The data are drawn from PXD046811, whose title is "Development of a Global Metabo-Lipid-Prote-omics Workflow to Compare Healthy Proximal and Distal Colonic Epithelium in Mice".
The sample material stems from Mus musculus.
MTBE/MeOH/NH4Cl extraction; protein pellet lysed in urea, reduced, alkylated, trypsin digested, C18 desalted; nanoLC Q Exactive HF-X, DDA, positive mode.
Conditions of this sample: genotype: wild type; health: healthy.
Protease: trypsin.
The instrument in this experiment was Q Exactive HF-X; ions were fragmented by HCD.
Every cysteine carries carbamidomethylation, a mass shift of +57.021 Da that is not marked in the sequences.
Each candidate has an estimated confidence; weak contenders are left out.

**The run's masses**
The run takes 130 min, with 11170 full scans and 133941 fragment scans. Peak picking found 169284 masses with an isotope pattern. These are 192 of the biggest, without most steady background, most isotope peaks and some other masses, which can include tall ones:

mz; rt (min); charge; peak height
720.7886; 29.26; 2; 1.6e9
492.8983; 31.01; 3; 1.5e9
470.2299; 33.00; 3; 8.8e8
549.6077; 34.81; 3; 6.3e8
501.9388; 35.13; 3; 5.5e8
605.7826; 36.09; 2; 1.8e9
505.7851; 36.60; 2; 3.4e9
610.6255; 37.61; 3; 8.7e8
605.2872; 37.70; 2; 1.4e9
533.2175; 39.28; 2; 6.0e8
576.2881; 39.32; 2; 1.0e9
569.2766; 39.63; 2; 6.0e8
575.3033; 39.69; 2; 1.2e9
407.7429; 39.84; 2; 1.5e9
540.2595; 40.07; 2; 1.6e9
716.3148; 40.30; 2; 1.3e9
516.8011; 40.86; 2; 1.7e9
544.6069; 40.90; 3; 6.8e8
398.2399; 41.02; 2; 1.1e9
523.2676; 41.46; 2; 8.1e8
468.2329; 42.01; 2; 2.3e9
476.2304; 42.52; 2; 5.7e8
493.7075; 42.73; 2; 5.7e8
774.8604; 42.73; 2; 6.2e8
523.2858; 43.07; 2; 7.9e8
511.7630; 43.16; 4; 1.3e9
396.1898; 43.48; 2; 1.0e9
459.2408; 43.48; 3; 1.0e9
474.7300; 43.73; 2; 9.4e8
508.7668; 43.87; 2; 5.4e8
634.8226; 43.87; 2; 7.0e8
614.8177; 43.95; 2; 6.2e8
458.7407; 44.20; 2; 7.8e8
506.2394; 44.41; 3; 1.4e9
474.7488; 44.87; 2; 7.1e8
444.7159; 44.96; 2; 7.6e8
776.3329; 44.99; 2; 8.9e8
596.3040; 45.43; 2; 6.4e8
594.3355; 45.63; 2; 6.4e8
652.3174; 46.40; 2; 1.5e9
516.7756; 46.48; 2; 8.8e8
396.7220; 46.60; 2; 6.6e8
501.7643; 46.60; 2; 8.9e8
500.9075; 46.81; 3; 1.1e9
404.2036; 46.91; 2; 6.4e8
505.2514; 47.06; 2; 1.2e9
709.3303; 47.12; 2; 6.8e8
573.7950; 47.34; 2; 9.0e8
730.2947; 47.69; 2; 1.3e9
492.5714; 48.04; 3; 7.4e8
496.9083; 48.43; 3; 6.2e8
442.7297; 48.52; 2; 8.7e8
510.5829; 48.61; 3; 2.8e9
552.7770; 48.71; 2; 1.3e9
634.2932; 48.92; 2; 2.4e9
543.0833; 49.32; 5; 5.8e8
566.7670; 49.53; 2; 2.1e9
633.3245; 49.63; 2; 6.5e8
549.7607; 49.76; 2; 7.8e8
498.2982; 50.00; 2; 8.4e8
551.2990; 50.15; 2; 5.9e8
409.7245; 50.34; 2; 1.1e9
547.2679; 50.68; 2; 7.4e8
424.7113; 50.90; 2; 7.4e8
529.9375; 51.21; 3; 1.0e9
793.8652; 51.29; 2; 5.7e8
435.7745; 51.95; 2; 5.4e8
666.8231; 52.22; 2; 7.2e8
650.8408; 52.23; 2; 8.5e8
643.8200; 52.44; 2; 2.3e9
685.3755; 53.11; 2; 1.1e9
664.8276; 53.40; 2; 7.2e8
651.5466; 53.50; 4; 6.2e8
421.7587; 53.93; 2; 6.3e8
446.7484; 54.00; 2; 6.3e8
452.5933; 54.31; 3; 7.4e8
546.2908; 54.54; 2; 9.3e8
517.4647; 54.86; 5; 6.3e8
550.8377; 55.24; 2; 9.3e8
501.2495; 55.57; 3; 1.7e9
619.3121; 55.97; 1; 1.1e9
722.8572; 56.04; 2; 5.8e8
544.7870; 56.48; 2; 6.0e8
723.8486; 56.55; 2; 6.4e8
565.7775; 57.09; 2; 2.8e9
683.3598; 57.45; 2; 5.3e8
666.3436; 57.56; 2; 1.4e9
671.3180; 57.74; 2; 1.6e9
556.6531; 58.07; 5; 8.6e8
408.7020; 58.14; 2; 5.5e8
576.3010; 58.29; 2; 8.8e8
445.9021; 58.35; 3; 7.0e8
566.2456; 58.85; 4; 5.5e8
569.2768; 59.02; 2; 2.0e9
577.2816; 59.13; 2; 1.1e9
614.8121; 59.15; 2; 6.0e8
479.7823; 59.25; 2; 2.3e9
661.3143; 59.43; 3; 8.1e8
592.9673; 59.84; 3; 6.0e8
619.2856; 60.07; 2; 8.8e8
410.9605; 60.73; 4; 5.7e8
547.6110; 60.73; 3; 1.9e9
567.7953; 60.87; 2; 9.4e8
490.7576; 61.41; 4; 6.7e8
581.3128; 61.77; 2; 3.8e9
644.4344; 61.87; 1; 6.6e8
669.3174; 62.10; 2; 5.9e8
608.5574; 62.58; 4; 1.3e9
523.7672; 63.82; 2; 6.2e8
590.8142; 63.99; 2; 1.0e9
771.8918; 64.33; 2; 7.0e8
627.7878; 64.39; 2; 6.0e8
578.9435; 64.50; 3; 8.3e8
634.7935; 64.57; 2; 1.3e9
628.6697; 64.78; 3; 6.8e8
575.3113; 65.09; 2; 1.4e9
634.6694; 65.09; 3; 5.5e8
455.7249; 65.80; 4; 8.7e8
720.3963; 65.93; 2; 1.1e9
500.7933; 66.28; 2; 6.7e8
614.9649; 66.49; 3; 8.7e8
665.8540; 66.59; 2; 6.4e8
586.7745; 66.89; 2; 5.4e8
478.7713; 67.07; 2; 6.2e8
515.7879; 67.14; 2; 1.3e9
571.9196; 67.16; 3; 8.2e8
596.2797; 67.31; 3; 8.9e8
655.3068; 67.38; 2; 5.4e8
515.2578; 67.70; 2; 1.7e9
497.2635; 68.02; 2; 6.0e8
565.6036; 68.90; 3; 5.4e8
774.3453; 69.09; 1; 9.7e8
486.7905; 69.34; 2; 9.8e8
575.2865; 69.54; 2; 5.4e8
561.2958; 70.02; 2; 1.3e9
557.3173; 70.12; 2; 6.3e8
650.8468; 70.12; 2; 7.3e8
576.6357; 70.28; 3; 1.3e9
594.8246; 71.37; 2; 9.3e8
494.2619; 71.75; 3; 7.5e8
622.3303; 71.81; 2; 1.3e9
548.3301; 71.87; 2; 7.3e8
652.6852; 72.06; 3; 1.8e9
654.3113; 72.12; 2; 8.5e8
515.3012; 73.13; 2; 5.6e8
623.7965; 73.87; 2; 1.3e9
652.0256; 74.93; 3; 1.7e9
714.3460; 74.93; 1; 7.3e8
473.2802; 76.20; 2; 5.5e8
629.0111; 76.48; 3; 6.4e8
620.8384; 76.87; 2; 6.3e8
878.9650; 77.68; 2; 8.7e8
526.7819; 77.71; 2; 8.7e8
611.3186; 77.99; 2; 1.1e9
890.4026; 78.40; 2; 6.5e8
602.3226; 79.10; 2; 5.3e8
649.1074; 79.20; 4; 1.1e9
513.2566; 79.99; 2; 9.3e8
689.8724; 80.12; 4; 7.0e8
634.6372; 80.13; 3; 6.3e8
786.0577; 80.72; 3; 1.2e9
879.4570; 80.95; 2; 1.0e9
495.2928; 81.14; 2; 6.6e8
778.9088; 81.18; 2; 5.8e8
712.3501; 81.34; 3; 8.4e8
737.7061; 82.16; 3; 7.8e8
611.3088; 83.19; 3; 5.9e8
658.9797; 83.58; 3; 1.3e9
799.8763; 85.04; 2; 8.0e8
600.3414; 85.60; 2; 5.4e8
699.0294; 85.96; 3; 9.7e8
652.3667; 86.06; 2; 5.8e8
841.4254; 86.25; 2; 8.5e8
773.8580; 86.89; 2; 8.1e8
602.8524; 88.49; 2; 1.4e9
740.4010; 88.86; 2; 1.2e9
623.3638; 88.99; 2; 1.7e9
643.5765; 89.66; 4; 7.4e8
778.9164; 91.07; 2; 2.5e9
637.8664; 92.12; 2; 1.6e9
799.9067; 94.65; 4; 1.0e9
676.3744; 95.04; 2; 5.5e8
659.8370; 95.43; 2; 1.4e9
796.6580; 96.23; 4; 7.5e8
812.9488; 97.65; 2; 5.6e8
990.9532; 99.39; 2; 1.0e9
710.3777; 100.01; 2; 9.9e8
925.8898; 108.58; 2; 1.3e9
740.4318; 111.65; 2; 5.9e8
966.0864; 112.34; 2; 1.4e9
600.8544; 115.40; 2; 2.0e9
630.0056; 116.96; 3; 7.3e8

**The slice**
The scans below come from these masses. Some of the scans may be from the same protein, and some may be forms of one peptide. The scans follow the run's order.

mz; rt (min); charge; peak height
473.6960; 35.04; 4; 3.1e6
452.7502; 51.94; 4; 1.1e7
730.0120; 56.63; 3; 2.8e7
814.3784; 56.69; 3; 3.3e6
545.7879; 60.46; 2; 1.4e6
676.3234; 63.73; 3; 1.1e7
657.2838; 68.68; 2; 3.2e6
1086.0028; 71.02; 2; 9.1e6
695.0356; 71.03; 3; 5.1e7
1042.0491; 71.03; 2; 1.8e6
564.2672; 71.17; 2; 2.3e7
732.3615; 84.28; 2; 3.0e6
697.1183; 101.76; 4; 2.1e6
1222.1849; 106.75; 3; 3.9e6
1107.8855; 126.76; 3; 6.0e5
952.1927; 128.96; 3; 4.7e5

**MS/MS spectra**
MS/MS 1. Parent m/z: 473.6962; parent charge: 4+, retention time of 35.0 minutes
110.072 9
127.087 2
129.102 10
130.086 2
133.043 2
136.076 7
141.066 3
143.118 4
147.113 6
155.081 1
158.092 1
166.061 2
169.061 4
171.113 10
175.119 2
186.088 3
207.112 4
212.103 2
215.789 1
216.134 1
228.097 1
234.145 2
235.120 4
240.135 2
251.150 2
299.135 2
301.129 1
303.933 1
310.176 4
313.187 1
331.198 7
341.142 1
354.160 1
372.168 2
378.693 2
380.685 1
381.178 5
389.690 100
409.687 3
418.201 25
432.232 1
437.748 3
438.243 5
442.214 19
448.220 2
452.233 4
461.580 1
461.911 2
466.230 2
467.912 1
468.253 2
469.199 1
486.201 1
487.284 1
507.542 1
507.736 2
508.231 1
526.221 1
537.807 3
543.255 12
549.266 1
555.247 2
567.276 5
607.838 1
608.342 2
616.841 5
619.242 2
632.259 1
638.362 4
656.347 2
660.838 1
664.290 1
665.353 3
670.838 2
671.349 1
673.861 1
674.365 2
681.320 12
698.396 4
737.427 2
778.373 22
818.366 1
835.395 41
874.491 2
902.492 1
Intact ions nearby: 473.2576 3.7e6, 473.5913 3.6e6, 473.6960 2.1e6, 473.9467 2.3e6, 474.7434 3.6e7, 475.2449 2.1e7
Sequence: AYHPHCFTCVM(ox)CHR
P(correct): 0.60
Not ruled out: nothing close
Source protein: Lipoma-preferred partner homolog (Lpp, Q8BFW7), if the peptide is right
Peak annotations: imm H = 110.072, imm C(cam) = 133.043, imm Y = 136.076, y1-NH3 = 158.092, y1 = 175.119, a2 = 207.112, y3-NH3^2 = 228.097, b3-H2O = 354.160, b3 = 372.168, p-H2O^4 = 469.199, y11^3 = 507.542, y4-CH4SO = 555.247, y4 = 619.242
Probably co-isolated: ANGTTVHVGIHPSK/3 at m/z 473.26, with y1 = 147.113, b2 = 186.088, y2 = 234.145, y3 = 331.198, y4 = 468.253, y6 = 638.362, y7 = 737.427, y8 = 874.491

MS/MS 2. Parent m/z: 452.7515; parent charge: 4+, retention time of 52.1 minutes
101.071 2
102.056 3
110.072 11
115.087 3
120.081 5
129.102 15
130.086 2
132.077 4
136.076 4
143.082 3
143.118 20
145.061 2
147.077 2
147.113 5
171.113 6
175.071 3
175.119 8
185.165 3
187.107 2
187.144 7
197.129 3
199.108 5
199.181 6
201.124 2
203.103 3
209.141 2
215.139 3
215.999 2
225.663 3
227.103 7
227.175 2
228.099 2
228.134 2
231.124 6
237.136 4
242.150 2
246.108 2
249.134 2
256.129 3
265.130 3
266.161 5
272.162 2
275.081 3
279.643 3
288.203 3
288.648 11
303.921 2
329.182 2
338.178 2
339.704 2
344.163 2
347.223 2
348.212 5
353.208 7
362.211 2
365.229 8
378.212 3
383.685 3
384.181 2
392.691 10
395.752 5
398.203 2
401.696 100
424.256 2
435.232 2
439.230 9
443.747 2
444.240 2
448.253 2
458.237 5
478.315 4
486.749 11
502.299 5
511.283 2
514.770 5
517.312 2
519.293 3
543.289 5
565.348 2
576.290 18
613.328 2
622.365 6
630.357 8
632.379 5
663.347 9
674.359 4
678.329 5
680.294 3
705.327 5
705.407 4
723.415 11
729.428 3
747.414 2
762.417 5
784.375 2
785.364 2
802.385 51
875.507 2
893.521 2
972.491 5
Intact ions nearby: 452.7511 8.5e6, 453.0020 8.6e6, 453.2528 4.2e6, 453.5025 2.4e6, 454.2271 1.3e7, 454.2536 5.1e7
Sequence: KHVLSGTLGIPEHTYR
P(correct): 0.99
Not ruled out: nothing close
Source protein: Thy-1 membrane glycoprotein (Thy1, P01831)
Peak annotations: imm E = 102.056, imm H = 110.072, imm Y = 136.076, internal LG-CO = 143.118, internal SG = 145.061, internal LG = 171.113, y1 = 175.119, internal TL-CO = 187.144, internal TL-H2O = 197.129, internal PE-CO = 199.108, internal LS = 201.124, internal HV-CO = 209.141, internal TL = 215.139, internal PE = 227.103, internal SGT-H2O = 228.099, internal HV = 237.136, internal SGT = 246.108, b2-NH3 = 249.134, b2 = 266.161, internal GTL = 272.162, y4-H2O^2 = 279.643, y4^2 = 288.648, internal GTLG = 329.182, y2 = 338.178, y5-H2O^2 = 344.163, b3-H2O = 347.223, b7-H2O^2 = 353.208, b7^2 = 362.211, b3 = 365.229, y6-H2O^2 = 392.691, y6^2 = 401.696, y3 = 439.230, p-H2O^4 = 448.253, y7^2 = 458.237, b4 = 478.315, y8^2 = 486.749, y9^2 = 543.289, b5 = 565.348, y4 = 576.290, b6 = 622.365, y5 = 705.327, b7-H2O = 705.407, b7 = 723.415, y6-H2O = 784.375, y6-NH3 = 785.364, y6 = 802.385, b9-H2O = 875.507, b9 = 893.521, y8 = 972.491

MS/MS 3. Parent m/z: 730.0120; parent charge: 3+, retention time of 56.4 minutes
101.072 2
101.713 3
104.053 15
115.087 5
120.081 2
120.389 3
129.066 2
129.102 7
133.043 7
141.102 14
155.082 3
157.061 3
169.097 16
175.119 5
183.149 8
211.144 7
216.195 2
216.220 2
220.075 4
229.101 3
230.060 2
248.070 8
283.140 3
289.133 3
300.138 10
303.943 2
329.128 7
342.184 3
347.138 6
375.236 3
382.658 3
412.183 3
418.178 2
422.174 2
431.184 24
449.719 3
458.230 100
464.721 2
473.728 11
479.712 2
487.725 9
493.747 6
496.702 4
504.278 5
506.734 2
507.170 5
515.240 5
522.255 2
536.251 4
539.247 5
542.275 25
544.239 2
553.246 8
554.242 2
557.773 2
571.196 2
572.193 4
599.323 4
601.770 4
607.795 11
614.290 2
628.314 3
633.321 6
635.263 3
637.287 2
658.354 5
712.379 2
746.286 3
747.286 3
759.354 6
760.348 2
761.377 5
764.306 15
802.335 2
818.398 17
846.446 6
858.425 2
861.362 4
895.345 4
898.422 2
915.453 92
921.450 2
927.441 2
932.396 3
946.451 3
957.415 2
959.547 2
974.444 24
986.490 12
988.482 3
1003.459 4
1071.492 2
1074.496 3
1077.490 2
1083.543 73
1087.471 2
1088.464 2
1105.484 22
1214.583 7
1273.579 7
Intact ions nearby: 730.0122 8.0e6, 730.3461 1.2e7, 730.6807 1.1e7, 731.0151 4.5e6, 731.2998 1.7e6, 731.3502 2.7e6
Sequence: CSVCKEPIMPAPGQEETVR
P(correct): 0.99
Not ruled out: nothing close
Source protein: Lipoma-preferred partner homolog (Lpp, Q8BFW7)
Peak annotations: imm Q = 101.072, imm M = 104.053, a1 = 133.043, internal PA-CO = 141.102, internal PG = 155.082, internal PA = 169.097, y1 = 175.119, internal PI-CO = 183.149, internal PI = 211.144, a2 = 220.075, internal MP = 229.101, b2-H2O = 230.060, b2 = 248.070, internal PGQ = 283.140, internal CK = 289.133, internal MPA = 300.138, b3-H2O = 329.128, internal PIM = 342.184, b3 = 347.138, y3 = 375.236, b6^2 = 382.658, internal PGQE = 412.183, internal CKE = 418.178, b7-H2O^2 = 422.174, b7^2 = 431.184, y8-NH3^2 = 449.719, y8^2 = 458.230, b8^2 = 487.725, y9^2 = 493.747, y4 = 504.278, b4 = 507.170, y10^2 = 542.275, b9-H2O^2 = 544.239, b9^2 = 553.246, b10^2 = 601.770, y11^2 = 607.795, y5 = 633.321, b5 = 635.263, b11^2 = 637.287, b6-NH3 = 747.286, y6 = 761.377, b6 = 764.306, y7 = 818.398, b7 = 861.362, y8-NH3 = 898.422, y8 = 915.453, y16^2 = 921.450, a8 = 946.451, b8-NH3 = 957.415, b8 = 974.444, y9 = 986.490, a9 = 1077.490, y10 = 1083.543, b9-H2O = 1087.471, b9-NH3 = 1088.464, b9 = 1105.484, y11 = 1214.583, b11 = 1273.579
Probably co-isolated: FRGLEEGQAQAGQCPSLEGR/3 at m/z 730.69, with y6 = 658.354, b9 = 988.482, y9 = 1003.459, y10 = 1074.496

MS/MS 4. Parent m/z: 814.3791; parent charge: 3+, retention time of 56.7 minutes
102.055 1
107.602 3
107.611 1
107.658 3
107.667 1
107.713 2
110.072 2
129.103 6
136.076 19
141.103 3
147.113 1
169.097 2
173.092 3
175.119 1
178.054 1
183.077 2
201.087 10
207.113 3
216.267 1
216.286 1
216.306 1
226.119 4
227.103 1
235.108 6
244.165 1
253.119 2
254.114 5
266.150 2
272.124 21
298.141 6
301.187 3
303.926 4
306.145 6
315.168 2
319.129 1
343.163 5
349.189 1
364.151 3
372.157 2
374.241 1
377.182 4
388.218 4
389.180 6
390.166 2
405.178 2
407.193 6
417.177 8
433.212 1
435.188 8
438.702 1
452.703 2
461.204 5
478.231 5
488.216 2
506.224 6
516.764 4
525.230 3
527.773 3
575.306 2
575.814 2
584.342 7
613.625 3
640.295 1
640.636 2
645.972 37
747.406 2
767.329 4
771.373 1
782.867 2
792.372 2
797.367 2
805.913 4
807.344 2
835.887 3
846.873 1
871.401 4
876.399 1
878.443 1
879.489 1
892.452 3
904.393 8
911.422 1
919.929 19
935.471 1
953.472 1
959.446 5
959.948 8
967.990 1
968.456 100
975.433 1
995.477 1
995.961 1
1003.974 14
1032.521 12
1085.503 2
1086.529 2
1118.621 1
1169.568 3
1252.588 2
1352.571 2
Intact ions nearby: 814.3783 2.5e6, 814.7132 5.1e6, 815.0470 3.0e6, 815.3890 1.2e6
Sequence: EAAYAPPASGNQN(deam)HPGMYPVSGPK
P(correct): 0.45
Not ruled out: EAAYAPPASGN(deam)QNHPGMYPVSGPK (0.45); EAAYAPPASGNQ(deam)NHPGMYPVSGPK (0.05)
Source protein: Lipoma-preferred partner homolog (Lpp, Q8BFW7)
Peak annotations under the best match: a1 = 102.055, imm H = 110.072, y1-H2O = 129.103, imm Y = 136.076, internal AP-CO = 141.103, y1 = 147.113, internal AP = 169.097, a2 = 173.092, b2-H2O = 183.077, b2 = 201.087, internal AY-CO = 207.113, internal AY = 235.108, y2 = 244.165, b3-H2O = 254.114, internal APP = 266.150, b3 = 272.124, y3 = 301.187, internal AAY = 306.145, internal AAYA = 377.182, y4 = 388.218, a4 = 407.193, b4-H2O = 417.177, b4 = 435.188, a5 = 478.231, b5-H2O = 488.216, b5 = 506.224, y10^2 = 516.764, y6 = 584.342, y7 = 747.406, b8 = 771.373, y15^2 = 792.372, y16^2 = 835.887, y17^2 = 871.401, y8 = 878.443, y18-NH3^2 = 911.422, y18^2 = 919.929, y9 = 935.471, y19-H2O^2 = 959.446, y19-NH3^2 = 959.948, y19^2 = 968.456, y20^2 = 1003.974, y10 = 1032.521, y21^2 = 1085.503, y11 = 1169.568

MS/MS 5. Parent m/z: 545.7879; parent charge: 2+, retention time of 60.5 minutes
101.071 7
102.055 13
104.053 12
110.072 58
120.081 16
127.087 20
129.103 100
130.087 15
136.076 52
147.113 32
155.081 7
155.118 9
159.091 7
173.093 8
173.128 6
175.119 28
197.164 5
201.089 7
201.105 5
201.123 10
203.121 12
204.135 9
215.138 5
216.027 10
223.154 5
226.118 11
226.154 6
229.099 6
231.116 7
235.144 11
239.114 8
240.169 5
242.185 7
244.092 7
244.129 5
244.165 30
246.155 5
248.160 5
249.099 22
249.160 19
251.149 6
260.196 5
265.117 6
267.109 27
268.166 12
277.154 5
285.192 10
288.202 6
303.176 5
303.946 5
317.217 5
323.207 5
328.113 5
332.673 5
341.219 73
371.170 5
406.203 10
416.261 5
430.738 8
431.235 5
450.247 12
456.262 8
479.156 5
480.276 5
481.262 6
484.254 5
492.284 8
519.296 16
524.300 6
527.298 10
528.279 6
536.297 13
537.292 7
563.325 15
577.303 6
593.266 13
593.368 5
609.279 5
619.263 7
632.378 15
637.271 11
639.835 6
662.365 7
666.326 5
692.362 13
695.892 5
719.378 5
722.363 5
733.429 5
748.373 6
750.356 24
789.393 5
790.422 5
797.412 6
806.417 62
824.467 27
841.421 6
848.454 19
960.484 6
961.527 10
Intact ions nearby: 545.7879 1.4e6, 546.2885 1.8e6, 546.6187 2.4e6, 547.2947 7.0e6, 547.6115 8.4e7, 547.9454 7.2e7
Sequence: (ac)-SHPSWLPPK
P(correct): 0.99
Not ruled out: nothing close
Source protein: Lipoma-preferred partner homolog (Lpp, Q8BFW7)
Peak annotations: a1 = 102.055, imm H = 110.072, y1-H2O = 129.103, y1-NH3 = 130.087, y1 = 147.113, imm W = 159.091, y2-H2O = 226.154, a2 = 239.114, y2 = 244.165, b2-H2O = 249.099, b2 = 267.109, y3-H2O = 323.207, y3 = 341.219, internal PSW = 371.170, y8^2 = 481.262, internal PSWL = 484.254, a5 = 609.279, b5-H2O = 619.263, b5 = 637.271, a6 = 722.363, b6 = 750.356, y7 = 824.467, y8 = 961.527

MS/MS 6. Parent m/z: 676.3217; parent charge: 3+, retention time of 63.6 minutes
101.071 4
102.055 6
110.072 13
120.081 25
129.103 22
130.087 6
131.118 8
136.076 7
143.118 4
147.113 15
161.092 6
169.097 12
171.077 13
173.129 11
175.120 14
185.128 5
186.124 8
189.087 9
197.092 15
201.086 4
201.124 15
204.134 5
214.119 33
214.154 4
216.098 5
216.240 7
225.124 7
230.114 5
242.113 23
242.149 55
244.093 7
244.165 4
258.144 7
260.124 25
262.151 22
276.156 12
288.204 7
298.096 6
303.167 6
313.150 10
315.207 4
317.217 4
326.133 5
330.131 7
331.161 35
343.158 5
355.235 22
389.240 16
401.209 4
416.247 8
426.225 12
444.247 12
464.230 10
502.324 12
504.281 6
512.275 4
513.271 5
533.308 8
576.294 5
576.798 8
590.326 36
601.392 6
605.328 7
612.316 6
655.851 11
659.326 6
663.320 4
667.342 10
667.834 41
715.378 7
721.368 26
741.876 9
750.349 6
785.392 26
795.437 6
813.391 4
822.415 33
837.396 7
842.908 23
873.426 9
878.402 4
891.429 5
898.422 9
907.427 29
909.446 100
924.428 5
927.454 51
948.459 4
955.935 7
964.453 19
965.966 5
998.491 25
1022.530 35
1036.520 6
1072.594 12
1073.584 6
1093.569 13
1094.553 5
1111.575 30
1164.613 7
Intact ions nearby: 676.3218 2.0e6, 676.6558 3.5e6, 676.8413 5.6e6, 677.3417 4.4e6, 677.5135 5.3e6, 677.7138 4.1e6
Sequence: VNEDSGDTHGEDAVVILEK
P(correct): 0.99
Not ruled out: nothing close
Source protein: m7GpppX diphosphatase (Dcps, Q9DAR7)
Peak annotations: imm E = 102.055, imm H = 110.072, y1-H2O = 129.103, y1-NH3 = 130.087, y1 = 147.113, a2 = 186.124, b2-NH3 = 197.092, b2 = 214.119, y2-H2O = 258.144, y2 = 276.156, b3-NH3 = 326.133, b3 = 343.158, y3 = 389.240, y4 = 502.324, y5 = 601.392, y11^2 = 605.328, y12^2 = 655.851, y14^2 = 741.876, y15^2 = 785.392, y16^2 = 842.908, y17-H2O^2 = 898.422, y17^2 = 907.427, y18-NH3^2 = 955.935, y18^2 = 964.453, y10 = 1072.594
Probably co-isolated: TSAALSTMGSAISR/2 at m/z 676.84, with y1 = 175.120, b2 = 189.087, b3 = 260.124, y2 = 262.151, b4 = 331.161, b5 = 444.247, y5 = 533.308, y6 = 590.326, y7 = 721.368, y8 = 822.415, y9 = 909.446, y10 = 1022.530, y11 = 1093.569, y12 = 1164.613

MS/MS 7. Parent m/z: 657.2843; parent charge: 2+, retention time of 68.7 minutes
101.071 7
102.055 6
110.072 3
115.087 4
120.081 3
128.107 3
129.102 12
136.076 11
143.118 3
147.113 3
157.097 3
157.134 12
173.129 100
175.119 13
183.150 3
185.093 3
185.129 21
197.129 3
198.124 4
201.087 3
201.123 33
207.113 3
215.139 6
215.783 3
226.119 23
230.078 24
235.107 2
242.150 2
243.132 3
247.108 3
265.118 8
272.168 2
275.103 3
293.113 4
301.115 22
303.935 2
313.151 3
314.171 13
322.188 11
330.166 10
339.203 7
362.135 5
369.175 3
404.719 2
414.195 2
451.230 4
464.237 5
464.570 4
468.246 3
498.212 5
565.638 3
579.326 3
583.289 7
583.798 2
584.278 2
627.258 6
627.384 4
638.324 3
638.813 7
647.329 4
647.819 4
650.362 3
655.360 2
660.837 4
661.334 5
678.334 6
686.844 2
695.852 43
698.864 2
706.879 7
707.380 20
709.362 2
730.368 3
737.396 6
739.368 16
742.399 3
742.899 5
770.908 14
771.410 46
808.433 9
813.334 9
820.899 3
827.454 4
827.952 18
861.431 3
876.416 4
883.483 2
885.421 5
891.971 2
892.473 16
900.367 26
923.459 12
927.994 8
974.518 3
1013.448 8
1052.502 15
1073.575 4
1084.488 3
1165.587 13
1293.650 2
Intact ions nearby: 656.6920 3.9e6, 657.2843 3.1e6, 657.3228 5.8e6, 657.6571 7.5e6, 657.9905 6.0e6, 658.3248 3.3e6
Sequence: DNALSWEYCR
P(correct): 0.99
Not ruled out: nothing close
Source protein: Hepatocyte growth factor activator serine protease (Hgfac, Q9R098)
Peak annotations: imm E = 102.055, imm Y = 136.076, y1 = 175.119, b2 = 230.078, b3 = 301.115, b4 = 414.195, y3 = 498.212, y4 = 627.258, y5 = 813.334, y6 = 900.367, y7 = 1013.448, y8 = 1084.488
Probably co-isolated: SIEYSPQLEDASAKEFR/3 at m/z 657.32, with b2 = 201.123, y2 = 322.188, b3 = 330.166, y3 = 451.230, y4 = 579.326, y5 = 650.362, y6 = 737.396, y7 = 808.433, y8 = 923.459, y9 = 1052.502, y10 = 1165.587, y11 = 1293.650

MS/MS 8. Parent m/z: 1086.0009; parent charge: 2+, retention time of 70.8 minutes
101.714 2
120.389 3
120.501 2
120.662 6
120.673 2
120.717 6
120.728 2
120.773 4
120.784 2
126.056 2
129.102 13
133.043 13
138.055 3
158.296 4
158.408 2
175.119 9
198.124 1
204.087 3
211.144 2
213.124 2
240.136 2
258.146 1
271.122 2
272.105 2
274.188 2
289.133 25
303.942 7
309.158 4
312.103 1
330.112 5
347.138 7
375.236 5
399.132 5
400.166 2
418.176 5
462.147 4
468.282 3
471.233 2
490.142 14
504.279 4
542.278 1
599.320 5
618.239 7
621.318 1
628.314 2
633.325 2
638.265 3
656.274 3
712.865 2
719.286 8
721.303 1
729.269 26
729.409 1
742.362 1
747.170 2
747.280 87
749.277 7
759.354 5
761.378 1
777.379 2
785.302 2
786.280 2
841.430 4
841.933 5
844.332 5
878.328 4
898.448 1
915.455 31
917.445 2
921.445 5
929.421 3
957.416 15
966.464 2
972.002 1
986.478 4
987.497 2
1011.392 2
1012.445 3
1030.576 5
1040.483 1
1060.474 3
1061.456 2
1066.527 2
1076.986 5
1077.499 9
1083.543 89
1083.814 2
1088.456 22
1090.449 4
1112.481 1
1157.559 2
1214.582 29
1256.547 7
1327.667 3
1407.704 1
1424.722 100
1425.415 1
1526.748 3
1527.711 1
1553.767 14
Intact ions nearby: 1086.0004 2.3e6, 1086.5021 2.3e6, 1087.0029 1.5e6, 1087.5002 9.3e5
Sequence: unknown

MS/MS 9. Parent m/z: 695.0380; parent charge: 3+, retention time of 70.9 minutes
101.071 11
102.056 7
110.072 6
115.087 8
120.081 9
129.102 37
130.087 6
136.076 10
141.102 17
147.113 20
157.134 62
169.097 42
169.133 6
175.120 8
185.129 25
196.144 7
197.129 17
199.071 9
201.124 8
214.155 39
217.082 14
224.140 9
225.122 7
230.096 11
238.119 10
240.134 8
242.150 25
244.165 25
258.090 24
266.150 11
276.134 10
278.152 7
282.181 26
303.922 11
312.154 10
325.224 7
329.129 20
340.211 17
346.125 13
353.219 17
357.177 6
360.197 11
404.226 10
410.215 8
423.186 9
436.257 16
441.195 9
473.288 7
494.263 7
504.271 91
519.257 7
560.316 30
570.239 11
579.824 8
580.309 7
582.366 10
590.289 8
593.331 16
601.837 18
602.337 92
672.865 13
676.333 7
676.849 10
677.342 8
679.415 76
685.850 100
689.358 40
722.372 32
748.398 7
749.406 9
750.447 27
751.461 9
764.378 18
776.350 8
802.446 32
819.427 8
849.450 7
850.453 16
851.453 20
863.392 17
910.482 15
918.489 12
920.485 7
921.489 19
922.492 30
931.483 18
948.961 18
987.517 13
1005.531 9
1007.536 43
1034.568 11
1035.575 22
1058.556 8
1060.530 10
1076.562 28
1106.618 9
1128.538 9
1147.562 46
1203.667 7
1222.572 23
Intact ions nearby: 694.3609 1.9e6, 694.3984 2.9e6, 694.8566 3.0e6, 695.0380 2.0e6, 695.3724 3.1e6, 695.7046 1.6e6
Sequence: KTYITDPVSAPCAPPLQPK
P(correct): 0.98
Not ruled out: nothing close
Source protein: Lipoma-preferred partner homolog (Lpp, Q8BFW7)
Peak annotations: imm Q = 101.071, y1-H2O = 129.102, y1-NH3 = 130.087, imm Y = 136.076, y1 = 147.113, y2 = 244.165, internal APP = 266.150, internal DPV = 312.154, internal APC = 329.129, y6^2 = 340.211, b7^2 = 410.215, internal PPLQ = 436.257, b9-H2O^2 = 494.263, y9^2 = 504.271, y5 = 582.366, y6 = 679.415, p-NH3^3 = 689.358, b6 = 722.372, y7 = 750.447, b7 = 819.427, y8 = 910.482, b8 = 918.489, b9-H2O = 987.517, b9 = 1005.531, y9 = 1007.536, b10-H2O = 1058.556, b10 = 1076.562

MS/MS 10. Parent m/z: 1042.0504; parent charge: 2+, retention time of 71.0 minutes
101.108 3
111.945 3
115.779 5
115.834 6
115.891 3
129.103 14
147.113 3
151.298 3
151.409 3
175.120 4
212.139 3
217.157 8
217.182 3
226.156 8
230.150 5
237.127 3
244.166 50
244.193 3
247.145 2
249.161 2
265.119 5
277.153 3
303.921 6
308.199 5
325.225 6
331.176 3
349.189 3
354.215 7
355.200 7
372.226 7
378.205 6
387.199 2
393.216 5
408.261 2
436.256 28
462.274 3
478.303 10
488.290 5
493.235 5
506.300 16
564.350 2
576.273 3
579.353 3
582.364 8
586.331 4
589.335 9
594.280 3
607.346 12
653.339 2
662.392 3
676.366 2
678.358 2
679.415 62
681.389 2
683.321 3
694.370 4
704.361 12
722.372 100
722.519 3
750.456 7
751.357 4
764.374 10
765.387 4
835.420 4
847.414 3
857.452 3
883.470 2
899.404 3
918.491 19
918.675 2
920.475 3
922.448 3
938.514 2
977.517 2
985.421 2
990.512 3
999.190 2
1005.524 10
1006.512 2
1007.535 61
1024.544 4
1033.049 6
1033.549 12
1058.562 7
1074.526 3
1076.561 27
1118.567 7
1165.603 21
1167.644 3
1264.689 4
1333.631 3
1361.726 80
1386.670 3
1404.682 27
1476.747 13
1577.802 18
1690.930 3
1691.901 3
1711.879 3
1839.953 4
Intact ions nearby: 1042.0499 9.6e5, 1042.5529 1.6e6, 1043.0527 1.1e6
The same neutral mass as scan 9, at another charge and at about the same time. The peaks in common include scan 9's b9, b10, y1, y2, y5, y6, y7 and y9.
Sequence: KTYITDPVSAPCAPPLQPK
P(correct): 0.99
Not ruled out: nothing close
Source protein: Lipoma-preferred partner homolog (Lpp, Q8BFW7)
Peak annotations: a1 = 101.108, y1-H2O = 129.103, y1 = 147.113, b2-H2O = 212.139, y2-H2O = 226.156, b2 = 230.150, y2 = 244.166, internal YI-CO = 249.161, internal TY = 265.119, internal YI = 277.153, internal PPL = 308.199, y3-H2O = 354.215, y3-NH3 = 355.200, y3 = 372.226, internal TYI = 378.205, b3 = 393.216, internal PPLQ = 436.256, a4 = 478.303, b4-H2O = 488.290, b4 = 506.300, a5 = 579.353, y5 = 582.364, b5-H2O = 589.335, b5 = 607.346, y6-NH3 = 662.392, y6 = 679.415, b6-H2O = 704.361, b6 = 722.372, y7 = 750.456, b8 = 918.491, b17^2 = 920.475, y9-NH3 = 990.512, b9 = 1005.524, y9 = 1007.535, p-H2O^2 = 1033.049, p-NH3^2 = 1033.549, b10-H2O = 1058.562, b10 = 1076.561, y11 = 1165.603, y12 = 1264.689, b12 = 1333.631, y13 = 1361.726, b13-H2O = 1386.670, b13 = 1404.682, y14 = 1476.747, y15 = 1577.802, b16 = 1711.879, b17 = 1839.953

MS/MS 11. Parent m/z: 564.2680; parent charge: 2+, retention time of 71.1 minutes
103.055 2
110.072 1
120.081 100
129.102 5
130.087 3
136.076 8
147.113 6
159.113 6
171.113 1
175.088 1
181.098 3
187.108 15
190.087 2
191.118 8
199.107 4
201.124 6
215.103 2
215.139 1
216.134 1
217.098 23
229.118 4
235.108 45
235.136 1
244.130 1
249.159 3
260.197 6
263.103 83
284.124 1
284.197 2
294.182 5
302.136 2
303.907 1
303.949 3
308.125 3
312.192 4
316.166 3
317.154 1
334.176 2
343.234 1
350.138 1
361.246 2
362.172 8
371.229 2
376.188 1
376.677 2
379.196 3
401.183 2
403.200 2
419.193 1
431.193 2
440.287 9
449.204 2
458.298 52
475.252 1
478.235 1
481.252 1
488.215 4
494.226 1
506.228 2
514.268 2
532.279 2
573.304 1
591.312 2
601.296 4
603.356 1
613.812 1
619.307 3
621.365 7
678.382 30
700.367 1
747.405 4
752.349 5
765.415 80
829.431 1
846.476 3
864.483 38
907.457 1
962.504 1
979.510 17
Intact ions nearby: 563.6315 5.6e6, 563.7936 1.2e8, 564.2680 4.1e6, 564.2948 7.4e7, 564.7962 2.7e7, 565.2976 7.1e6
Sequence: unassigned

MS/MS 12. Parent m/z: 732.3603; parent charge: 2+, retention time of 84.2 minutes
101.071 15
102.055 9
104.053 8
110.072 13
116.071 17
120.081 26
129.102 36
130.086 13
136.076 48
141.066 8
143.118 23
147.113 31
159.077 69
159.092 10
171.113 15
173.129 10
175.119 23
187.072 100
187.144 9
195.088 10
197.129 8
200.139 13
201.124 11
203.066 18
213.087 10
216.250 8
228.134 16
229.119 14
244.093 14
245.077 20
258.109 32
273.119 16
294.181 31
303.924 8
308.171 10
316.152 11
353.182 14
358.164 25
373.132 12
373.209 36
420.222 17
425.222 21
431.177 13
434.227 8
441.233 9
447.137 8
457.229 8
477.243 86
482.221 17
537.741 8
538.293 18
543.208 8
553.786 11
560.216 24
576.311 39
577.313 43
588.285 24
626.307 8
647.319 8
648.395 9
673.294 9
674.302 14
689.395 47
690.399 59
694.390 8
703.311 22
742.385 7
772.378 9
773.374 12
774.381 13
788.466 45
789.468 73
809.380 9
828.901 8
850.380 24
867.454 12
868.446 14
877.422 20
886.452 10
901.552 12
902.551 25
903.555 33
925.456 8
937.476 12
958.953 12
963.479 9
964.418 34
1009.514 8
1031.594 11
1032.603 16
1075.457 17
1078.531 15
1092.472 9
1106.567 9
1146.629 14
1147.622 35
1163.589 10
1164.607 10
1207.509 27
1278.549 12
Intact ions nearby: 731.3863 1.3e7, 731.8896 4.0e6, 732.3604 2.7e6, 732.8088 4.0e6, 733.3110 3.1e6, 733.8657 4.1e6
Sequence: SANIDFQMALPEK
P(correct): 0.90
Not ruled out: nothing close
Source protein: AT-rich interactive domain-containing protein 4B (Arid4b, A2CG63)
Peak annotations: imm Q = 101.071, imm E = 102.055, imm M = 104.053, imm F = 120.081, y1-H2O = 129.102, y1-NH3 = 130.086, b2-H2O = 141.066, y1 = 147.113, b2 = 159.077, b3 = 273.119, y3 = 373.209, y9 = 1078.531
Probably co-isolated: SDIDEIVLVGGSTR/2 at m/z 730.89, with y1 = 175.119, b2 = 203.066, b3 = 316.152, y4 = 420.222, b4 = 431.177, y5 = 477.243, y6 = 576.311, y7 = 689.395, b7 = 772.378, y8 = 788.466, y9 = 901.552

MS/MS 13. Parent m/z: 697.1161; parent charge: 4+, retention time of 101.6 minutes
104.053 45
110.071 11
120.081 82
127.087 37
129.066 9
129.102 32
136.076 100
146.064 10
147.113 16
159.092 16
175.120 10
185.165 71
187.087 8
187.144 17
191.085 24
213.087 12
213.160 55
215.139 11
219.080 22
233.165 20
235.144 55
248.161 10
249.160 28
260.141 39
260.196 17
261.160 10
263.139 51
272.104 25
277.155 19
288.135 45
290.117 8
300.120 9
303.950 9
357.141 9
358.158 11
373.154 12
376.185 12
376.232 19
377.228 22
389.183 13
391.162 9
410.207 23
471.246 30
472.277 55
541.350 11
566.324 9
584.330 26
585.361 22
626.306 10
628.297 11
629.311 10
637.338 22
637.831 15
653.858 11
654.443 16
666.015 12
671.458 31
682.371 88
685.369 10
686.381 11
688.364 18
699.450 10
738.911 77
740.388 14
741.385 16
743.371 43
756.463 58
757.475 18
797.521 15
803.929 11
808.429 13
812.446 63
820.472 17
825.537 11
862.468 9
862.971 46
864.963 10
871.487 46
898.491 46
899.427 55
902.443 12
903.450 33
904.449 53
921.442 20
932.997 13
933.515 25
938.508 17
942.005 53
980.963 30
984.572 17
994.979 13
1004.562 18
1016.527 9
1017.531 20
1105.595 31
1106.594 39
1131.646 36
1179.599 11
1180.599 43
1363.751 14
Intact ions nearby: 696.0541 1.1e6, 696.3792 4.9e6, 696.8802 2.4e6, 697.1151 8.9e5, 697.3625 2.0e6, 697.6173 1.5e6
Sequence: KAEADRIVFENPDPSDGFVLIPDLK
P(correct): 0.90
Not ruled out: nothing close
Source protein: m7GpppX diphosphatase (Dcps, Q9DAR7)
Peak annotations: imm F = 120.081, y1-H2O = 129.102, y1 = 147.113, y2 = 260.196, y4 = 472.277, y5 = 585.361, b11^2 = 637.338, b13^2 = 743.371, y7 = 797.521, b17^2 = 921.442, y9-NH3 = 984.572, b18^2 = 994.979
Probably co-isolated: TWTAADMAALITK/2 at m/z 696.87, with y2 = 248.161, b2 = 288.135, b3 = 389.183, y8 = 862.468, y9 = 933.515, y11 = 1105.595

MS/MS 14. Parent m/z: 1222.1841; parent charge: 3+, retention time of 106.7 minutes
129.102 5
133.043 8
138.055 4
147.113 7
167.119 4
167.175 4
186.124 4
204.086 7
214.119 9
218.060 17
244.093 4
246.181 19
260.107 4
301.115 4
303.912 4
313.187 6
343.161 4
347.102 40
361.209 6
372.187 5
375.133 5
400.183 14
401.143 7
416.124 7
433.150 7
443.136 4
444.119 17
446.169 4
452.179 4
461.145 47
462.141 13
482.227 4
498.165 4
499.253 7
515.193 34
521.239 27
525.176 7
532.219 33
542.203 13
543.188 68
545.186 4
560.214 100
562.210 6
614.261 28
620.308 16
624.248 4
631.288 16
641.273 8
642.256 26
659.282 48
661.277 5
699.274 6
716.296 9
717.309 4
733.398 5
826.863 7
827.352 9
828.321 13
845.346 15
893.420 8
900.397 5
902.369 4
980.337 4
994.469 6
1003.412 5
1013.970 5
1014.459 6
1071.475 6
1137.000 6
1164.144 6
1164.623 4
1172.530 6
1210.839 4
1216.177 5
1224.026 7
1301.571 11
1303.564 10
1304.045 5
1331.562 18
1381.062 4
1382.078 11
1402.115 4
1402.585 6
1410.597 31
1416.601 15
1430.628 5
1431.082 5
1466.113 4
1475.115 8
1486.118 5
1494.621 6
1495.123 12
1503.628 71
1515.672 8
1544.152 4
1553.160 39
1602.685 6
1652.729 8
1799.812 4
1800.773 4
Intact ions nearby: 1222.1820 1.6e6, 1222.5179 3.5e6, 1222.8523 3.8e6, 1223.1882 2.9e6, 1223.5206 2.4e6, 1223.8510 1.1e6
Sequence: CGENVVGEGTGCTAMDQVFHVDCFTCIVCDVK
P(correct): 0.99
Not ruled out: nothing close
Source protein: Lipoma-preferred partner homolog (Lpp, Q8BFW7)
Peak annotations: y1-H2O = 129.102, a1 = 133.043, y1 = 147.113, internal NV-CO = 186.124, internal NV = 214.119, b2 = 218.060, internal EN = 244.093, y2 = 246.181, internal VC = 260.107, internal GEN = 301.115, internal NVV = 313.187, internal ENV = 343.161, b3 = 347.102, y3 = 361.209, internal MDQ = 375.133, internal GENV = 400.183, a4 = 433.150, b4-H2O = 443.136, b4-NH3 = 444.119, internal AMDQ = 446.169, b4 = 461.145, y4 = 521.239, a5 = 532.219, b5-H2O = 542.203, b5-NH3 = 543.188, b5 = 560.214, y5 = 620.308, a6 = 631.288, b6-H2O = 641.273, b6-NH3 = 642.256, b6 = 659.282, b7-NH3 = 699.274, b7 = 716.296, y6 = 733.398, y13^2 = 826.863, b8-NH3 = 828.321, b8 = 845.346, y7 = 893.420, y14^2 = 900.397, b9 = 902.369, y8 = 994.469, b10 = 1003.412, y16^2 = 1013.970, y17^2 = 1071.475, y18^2 = 1137.000, y19^2 = 1172.530, p-H2O^3 = 1216.177, y10 = 1301.571, y22^2 = 1331.562, y23^2 = 1382.078, y24^2 = 1410.597, y11 = 1416.601, y25-H2O^2 = 1466.113, y25^2 = 1475.115, y26-H2O^2 = 1494.621, y26-NH3^2 = 1495.123, y26^2 = 1503.628, y12 = 1515.672, y27-H2O^2 = 1544.152, y27^2 = 1553.160, y28^2 = 1602.685, y13 = 1652.729, y14 = 1799.812

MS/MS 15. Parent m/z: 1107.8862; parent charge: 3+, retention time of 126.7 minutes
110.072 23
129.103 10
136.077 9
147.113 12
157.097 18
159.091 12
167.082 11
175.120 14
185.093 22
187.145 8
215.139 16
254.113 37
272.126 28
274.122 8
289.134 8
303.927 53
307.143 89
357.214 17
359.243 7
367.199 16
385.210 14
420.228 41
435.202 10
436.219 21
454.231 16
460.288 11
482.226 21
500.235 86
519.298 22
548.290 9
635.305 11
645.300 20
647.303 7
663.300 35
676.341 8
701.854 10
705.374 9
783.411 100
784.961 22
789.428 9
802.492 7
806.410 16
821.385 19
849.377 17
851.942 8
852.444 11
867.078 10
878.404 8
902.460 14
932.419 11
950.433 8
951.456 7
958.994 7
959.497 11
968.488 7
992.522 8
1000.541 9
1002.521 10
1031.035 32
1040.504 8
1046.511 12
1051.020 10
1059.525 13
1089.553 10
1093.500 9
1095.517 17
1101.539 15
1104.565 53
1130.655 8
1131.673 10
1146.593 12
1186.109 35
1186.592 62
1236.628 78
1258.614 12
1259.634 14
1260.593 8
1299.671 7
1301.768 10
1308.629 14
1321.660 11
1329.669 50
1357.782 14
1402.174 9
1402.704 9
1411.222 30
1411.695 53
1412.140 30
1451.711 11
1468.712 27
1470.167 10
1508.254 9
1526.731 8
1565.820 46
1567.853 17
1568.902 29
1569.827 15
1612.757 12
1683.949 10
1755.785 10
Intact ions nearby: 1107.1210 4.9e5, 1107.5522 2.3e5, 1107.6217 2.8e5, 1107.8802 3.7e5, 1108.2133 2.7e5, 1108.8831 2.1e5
Sequence: ATAWTCLLEKVEVITGEEAESN(deam)VLQIQCK as its M+1 isotope
P(correct): 0.40
Not ruled out: ATAWTCLLEKVEVITGEEAESNVLQIQCK as its M+2 isotope (0.30)
Source protein: Ran-binding protein 3 (Ranbp3, Q9CT10), if the peptide is right
Peak annotations under the best match: y1-H2O = 129.103, y1 = 147.113, imm W = 159.091, y2-H2O = 289.134, y2 = 307.143, y3 = 435.202, y4 = 548.290, y5 = 676.341, b12^2 = 701.854, y6 = 789.428, y17-NH3^2 = 951.456, p-H2O^3 = 1101.539, b12 = 1402.704

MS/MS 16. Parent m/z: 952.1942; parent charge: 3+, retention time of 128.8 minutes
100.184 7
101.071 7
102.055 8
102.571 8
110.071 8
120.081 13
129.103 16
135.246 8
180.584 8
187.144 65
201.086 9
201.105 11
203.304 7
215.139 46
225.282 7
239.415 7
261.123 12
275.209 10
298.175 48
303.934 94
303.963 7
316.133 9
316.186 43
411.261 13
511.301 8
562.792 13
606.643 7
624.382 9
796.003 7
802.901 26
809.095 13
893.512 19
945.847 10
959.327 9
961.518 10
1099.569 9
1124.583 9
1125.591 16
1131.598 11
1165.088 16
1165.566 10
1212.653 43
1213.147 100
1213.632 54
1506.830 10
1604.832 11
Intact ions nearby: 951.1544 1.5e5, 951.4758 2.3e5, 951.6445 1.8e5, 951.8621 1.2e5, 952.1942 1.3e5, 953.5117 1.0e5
Sequence: TITLPYLESQSLSIQWVYNILDKK as its M+2 isotope
P(correct): 0.90
Not ruled out: nothing close
Source protein: m7GpppX diphosphatase (Dcps, Q9DAR7)
Peak annotations: imm Q = 101.071, imm E = 102.055, y1-H2O = 129.103, a2 = 187.144, b2 = 215.139, y2 = 275.209, b3-H2O = 298.175, b3 = 316.186, b4-H2O = 411.261, y7 = 893.512, p-NH3^3 = 945.847, y16^2 = 961.518, y20^2 = 1212.653, y20^2 isotope = 1213.147, y12 = 1506.830

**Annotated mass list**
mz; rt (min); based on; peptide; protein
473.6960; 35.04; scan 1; AYHPHCFTCVM(ox)CHR (uncertain); Lpp, if the peptide is right
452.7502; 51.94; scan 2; KHVLSGTLGIPEHTYR; Thy1
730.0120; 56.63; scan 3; CSVCKEPIMPAPGQEETVR; Lpp
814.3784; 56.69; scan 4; EAAYAPPASGNQN(deam)HPGMYPVSGPK (site uncertain); Lpp
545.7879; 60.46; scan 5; (ac)-SHPSWLPPK; Lpp
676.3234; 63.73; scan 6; VNEDSGDTHGEDAVVILEK; Dcps
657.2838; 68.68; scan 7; DNALSWEYCR; Hgfac
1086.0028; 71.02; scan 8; unknown; -
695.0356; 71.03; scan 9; KTYITDPVSAPCAPPLQPK; Lpp
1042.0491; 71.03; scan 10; KTYITDPVSAPCAPPLQPK; Lpp
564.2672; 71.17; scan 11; unknown; -
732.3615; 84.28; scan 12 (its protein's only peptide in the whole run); SANIDFQMALPEK; Arid4b (rests on one peptide)
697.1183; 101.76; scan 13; KAEADRIVFENPDPSDGFVLIPDLK; Dcps
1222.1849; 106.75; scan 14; CGENVVGEGTGCTAMDQVFHVDCFTCIVCDVK; Lpp
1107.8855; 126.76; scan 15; ATAWTCLLEKVEVITGEEAESN(deam)VLQIQCK as its M+1 isotope (only a guess); Ranbp3, if the peptide is right
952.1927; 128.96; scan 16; TITLPYLESQSLSIQWVYNILDKK as its M+2 isotope; Dcps

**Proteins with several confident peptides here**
- Scans 3, 4, 5, 9, 10 and 14: 5 peptides of Lipoma-preferred partner homolog (Lpp, Q8BFW7). These scans cover residues 2-10, 330-372, 420-451 and 537-555 of its 613 residues. Scan 1 may belong here too.
- Scans 6, 13 and 16: 3 peptides of m7GpppX diphosphatase (Dcps, Q9DAR7). These scans cover residues 67-85 and 159-206 of its 338 residues.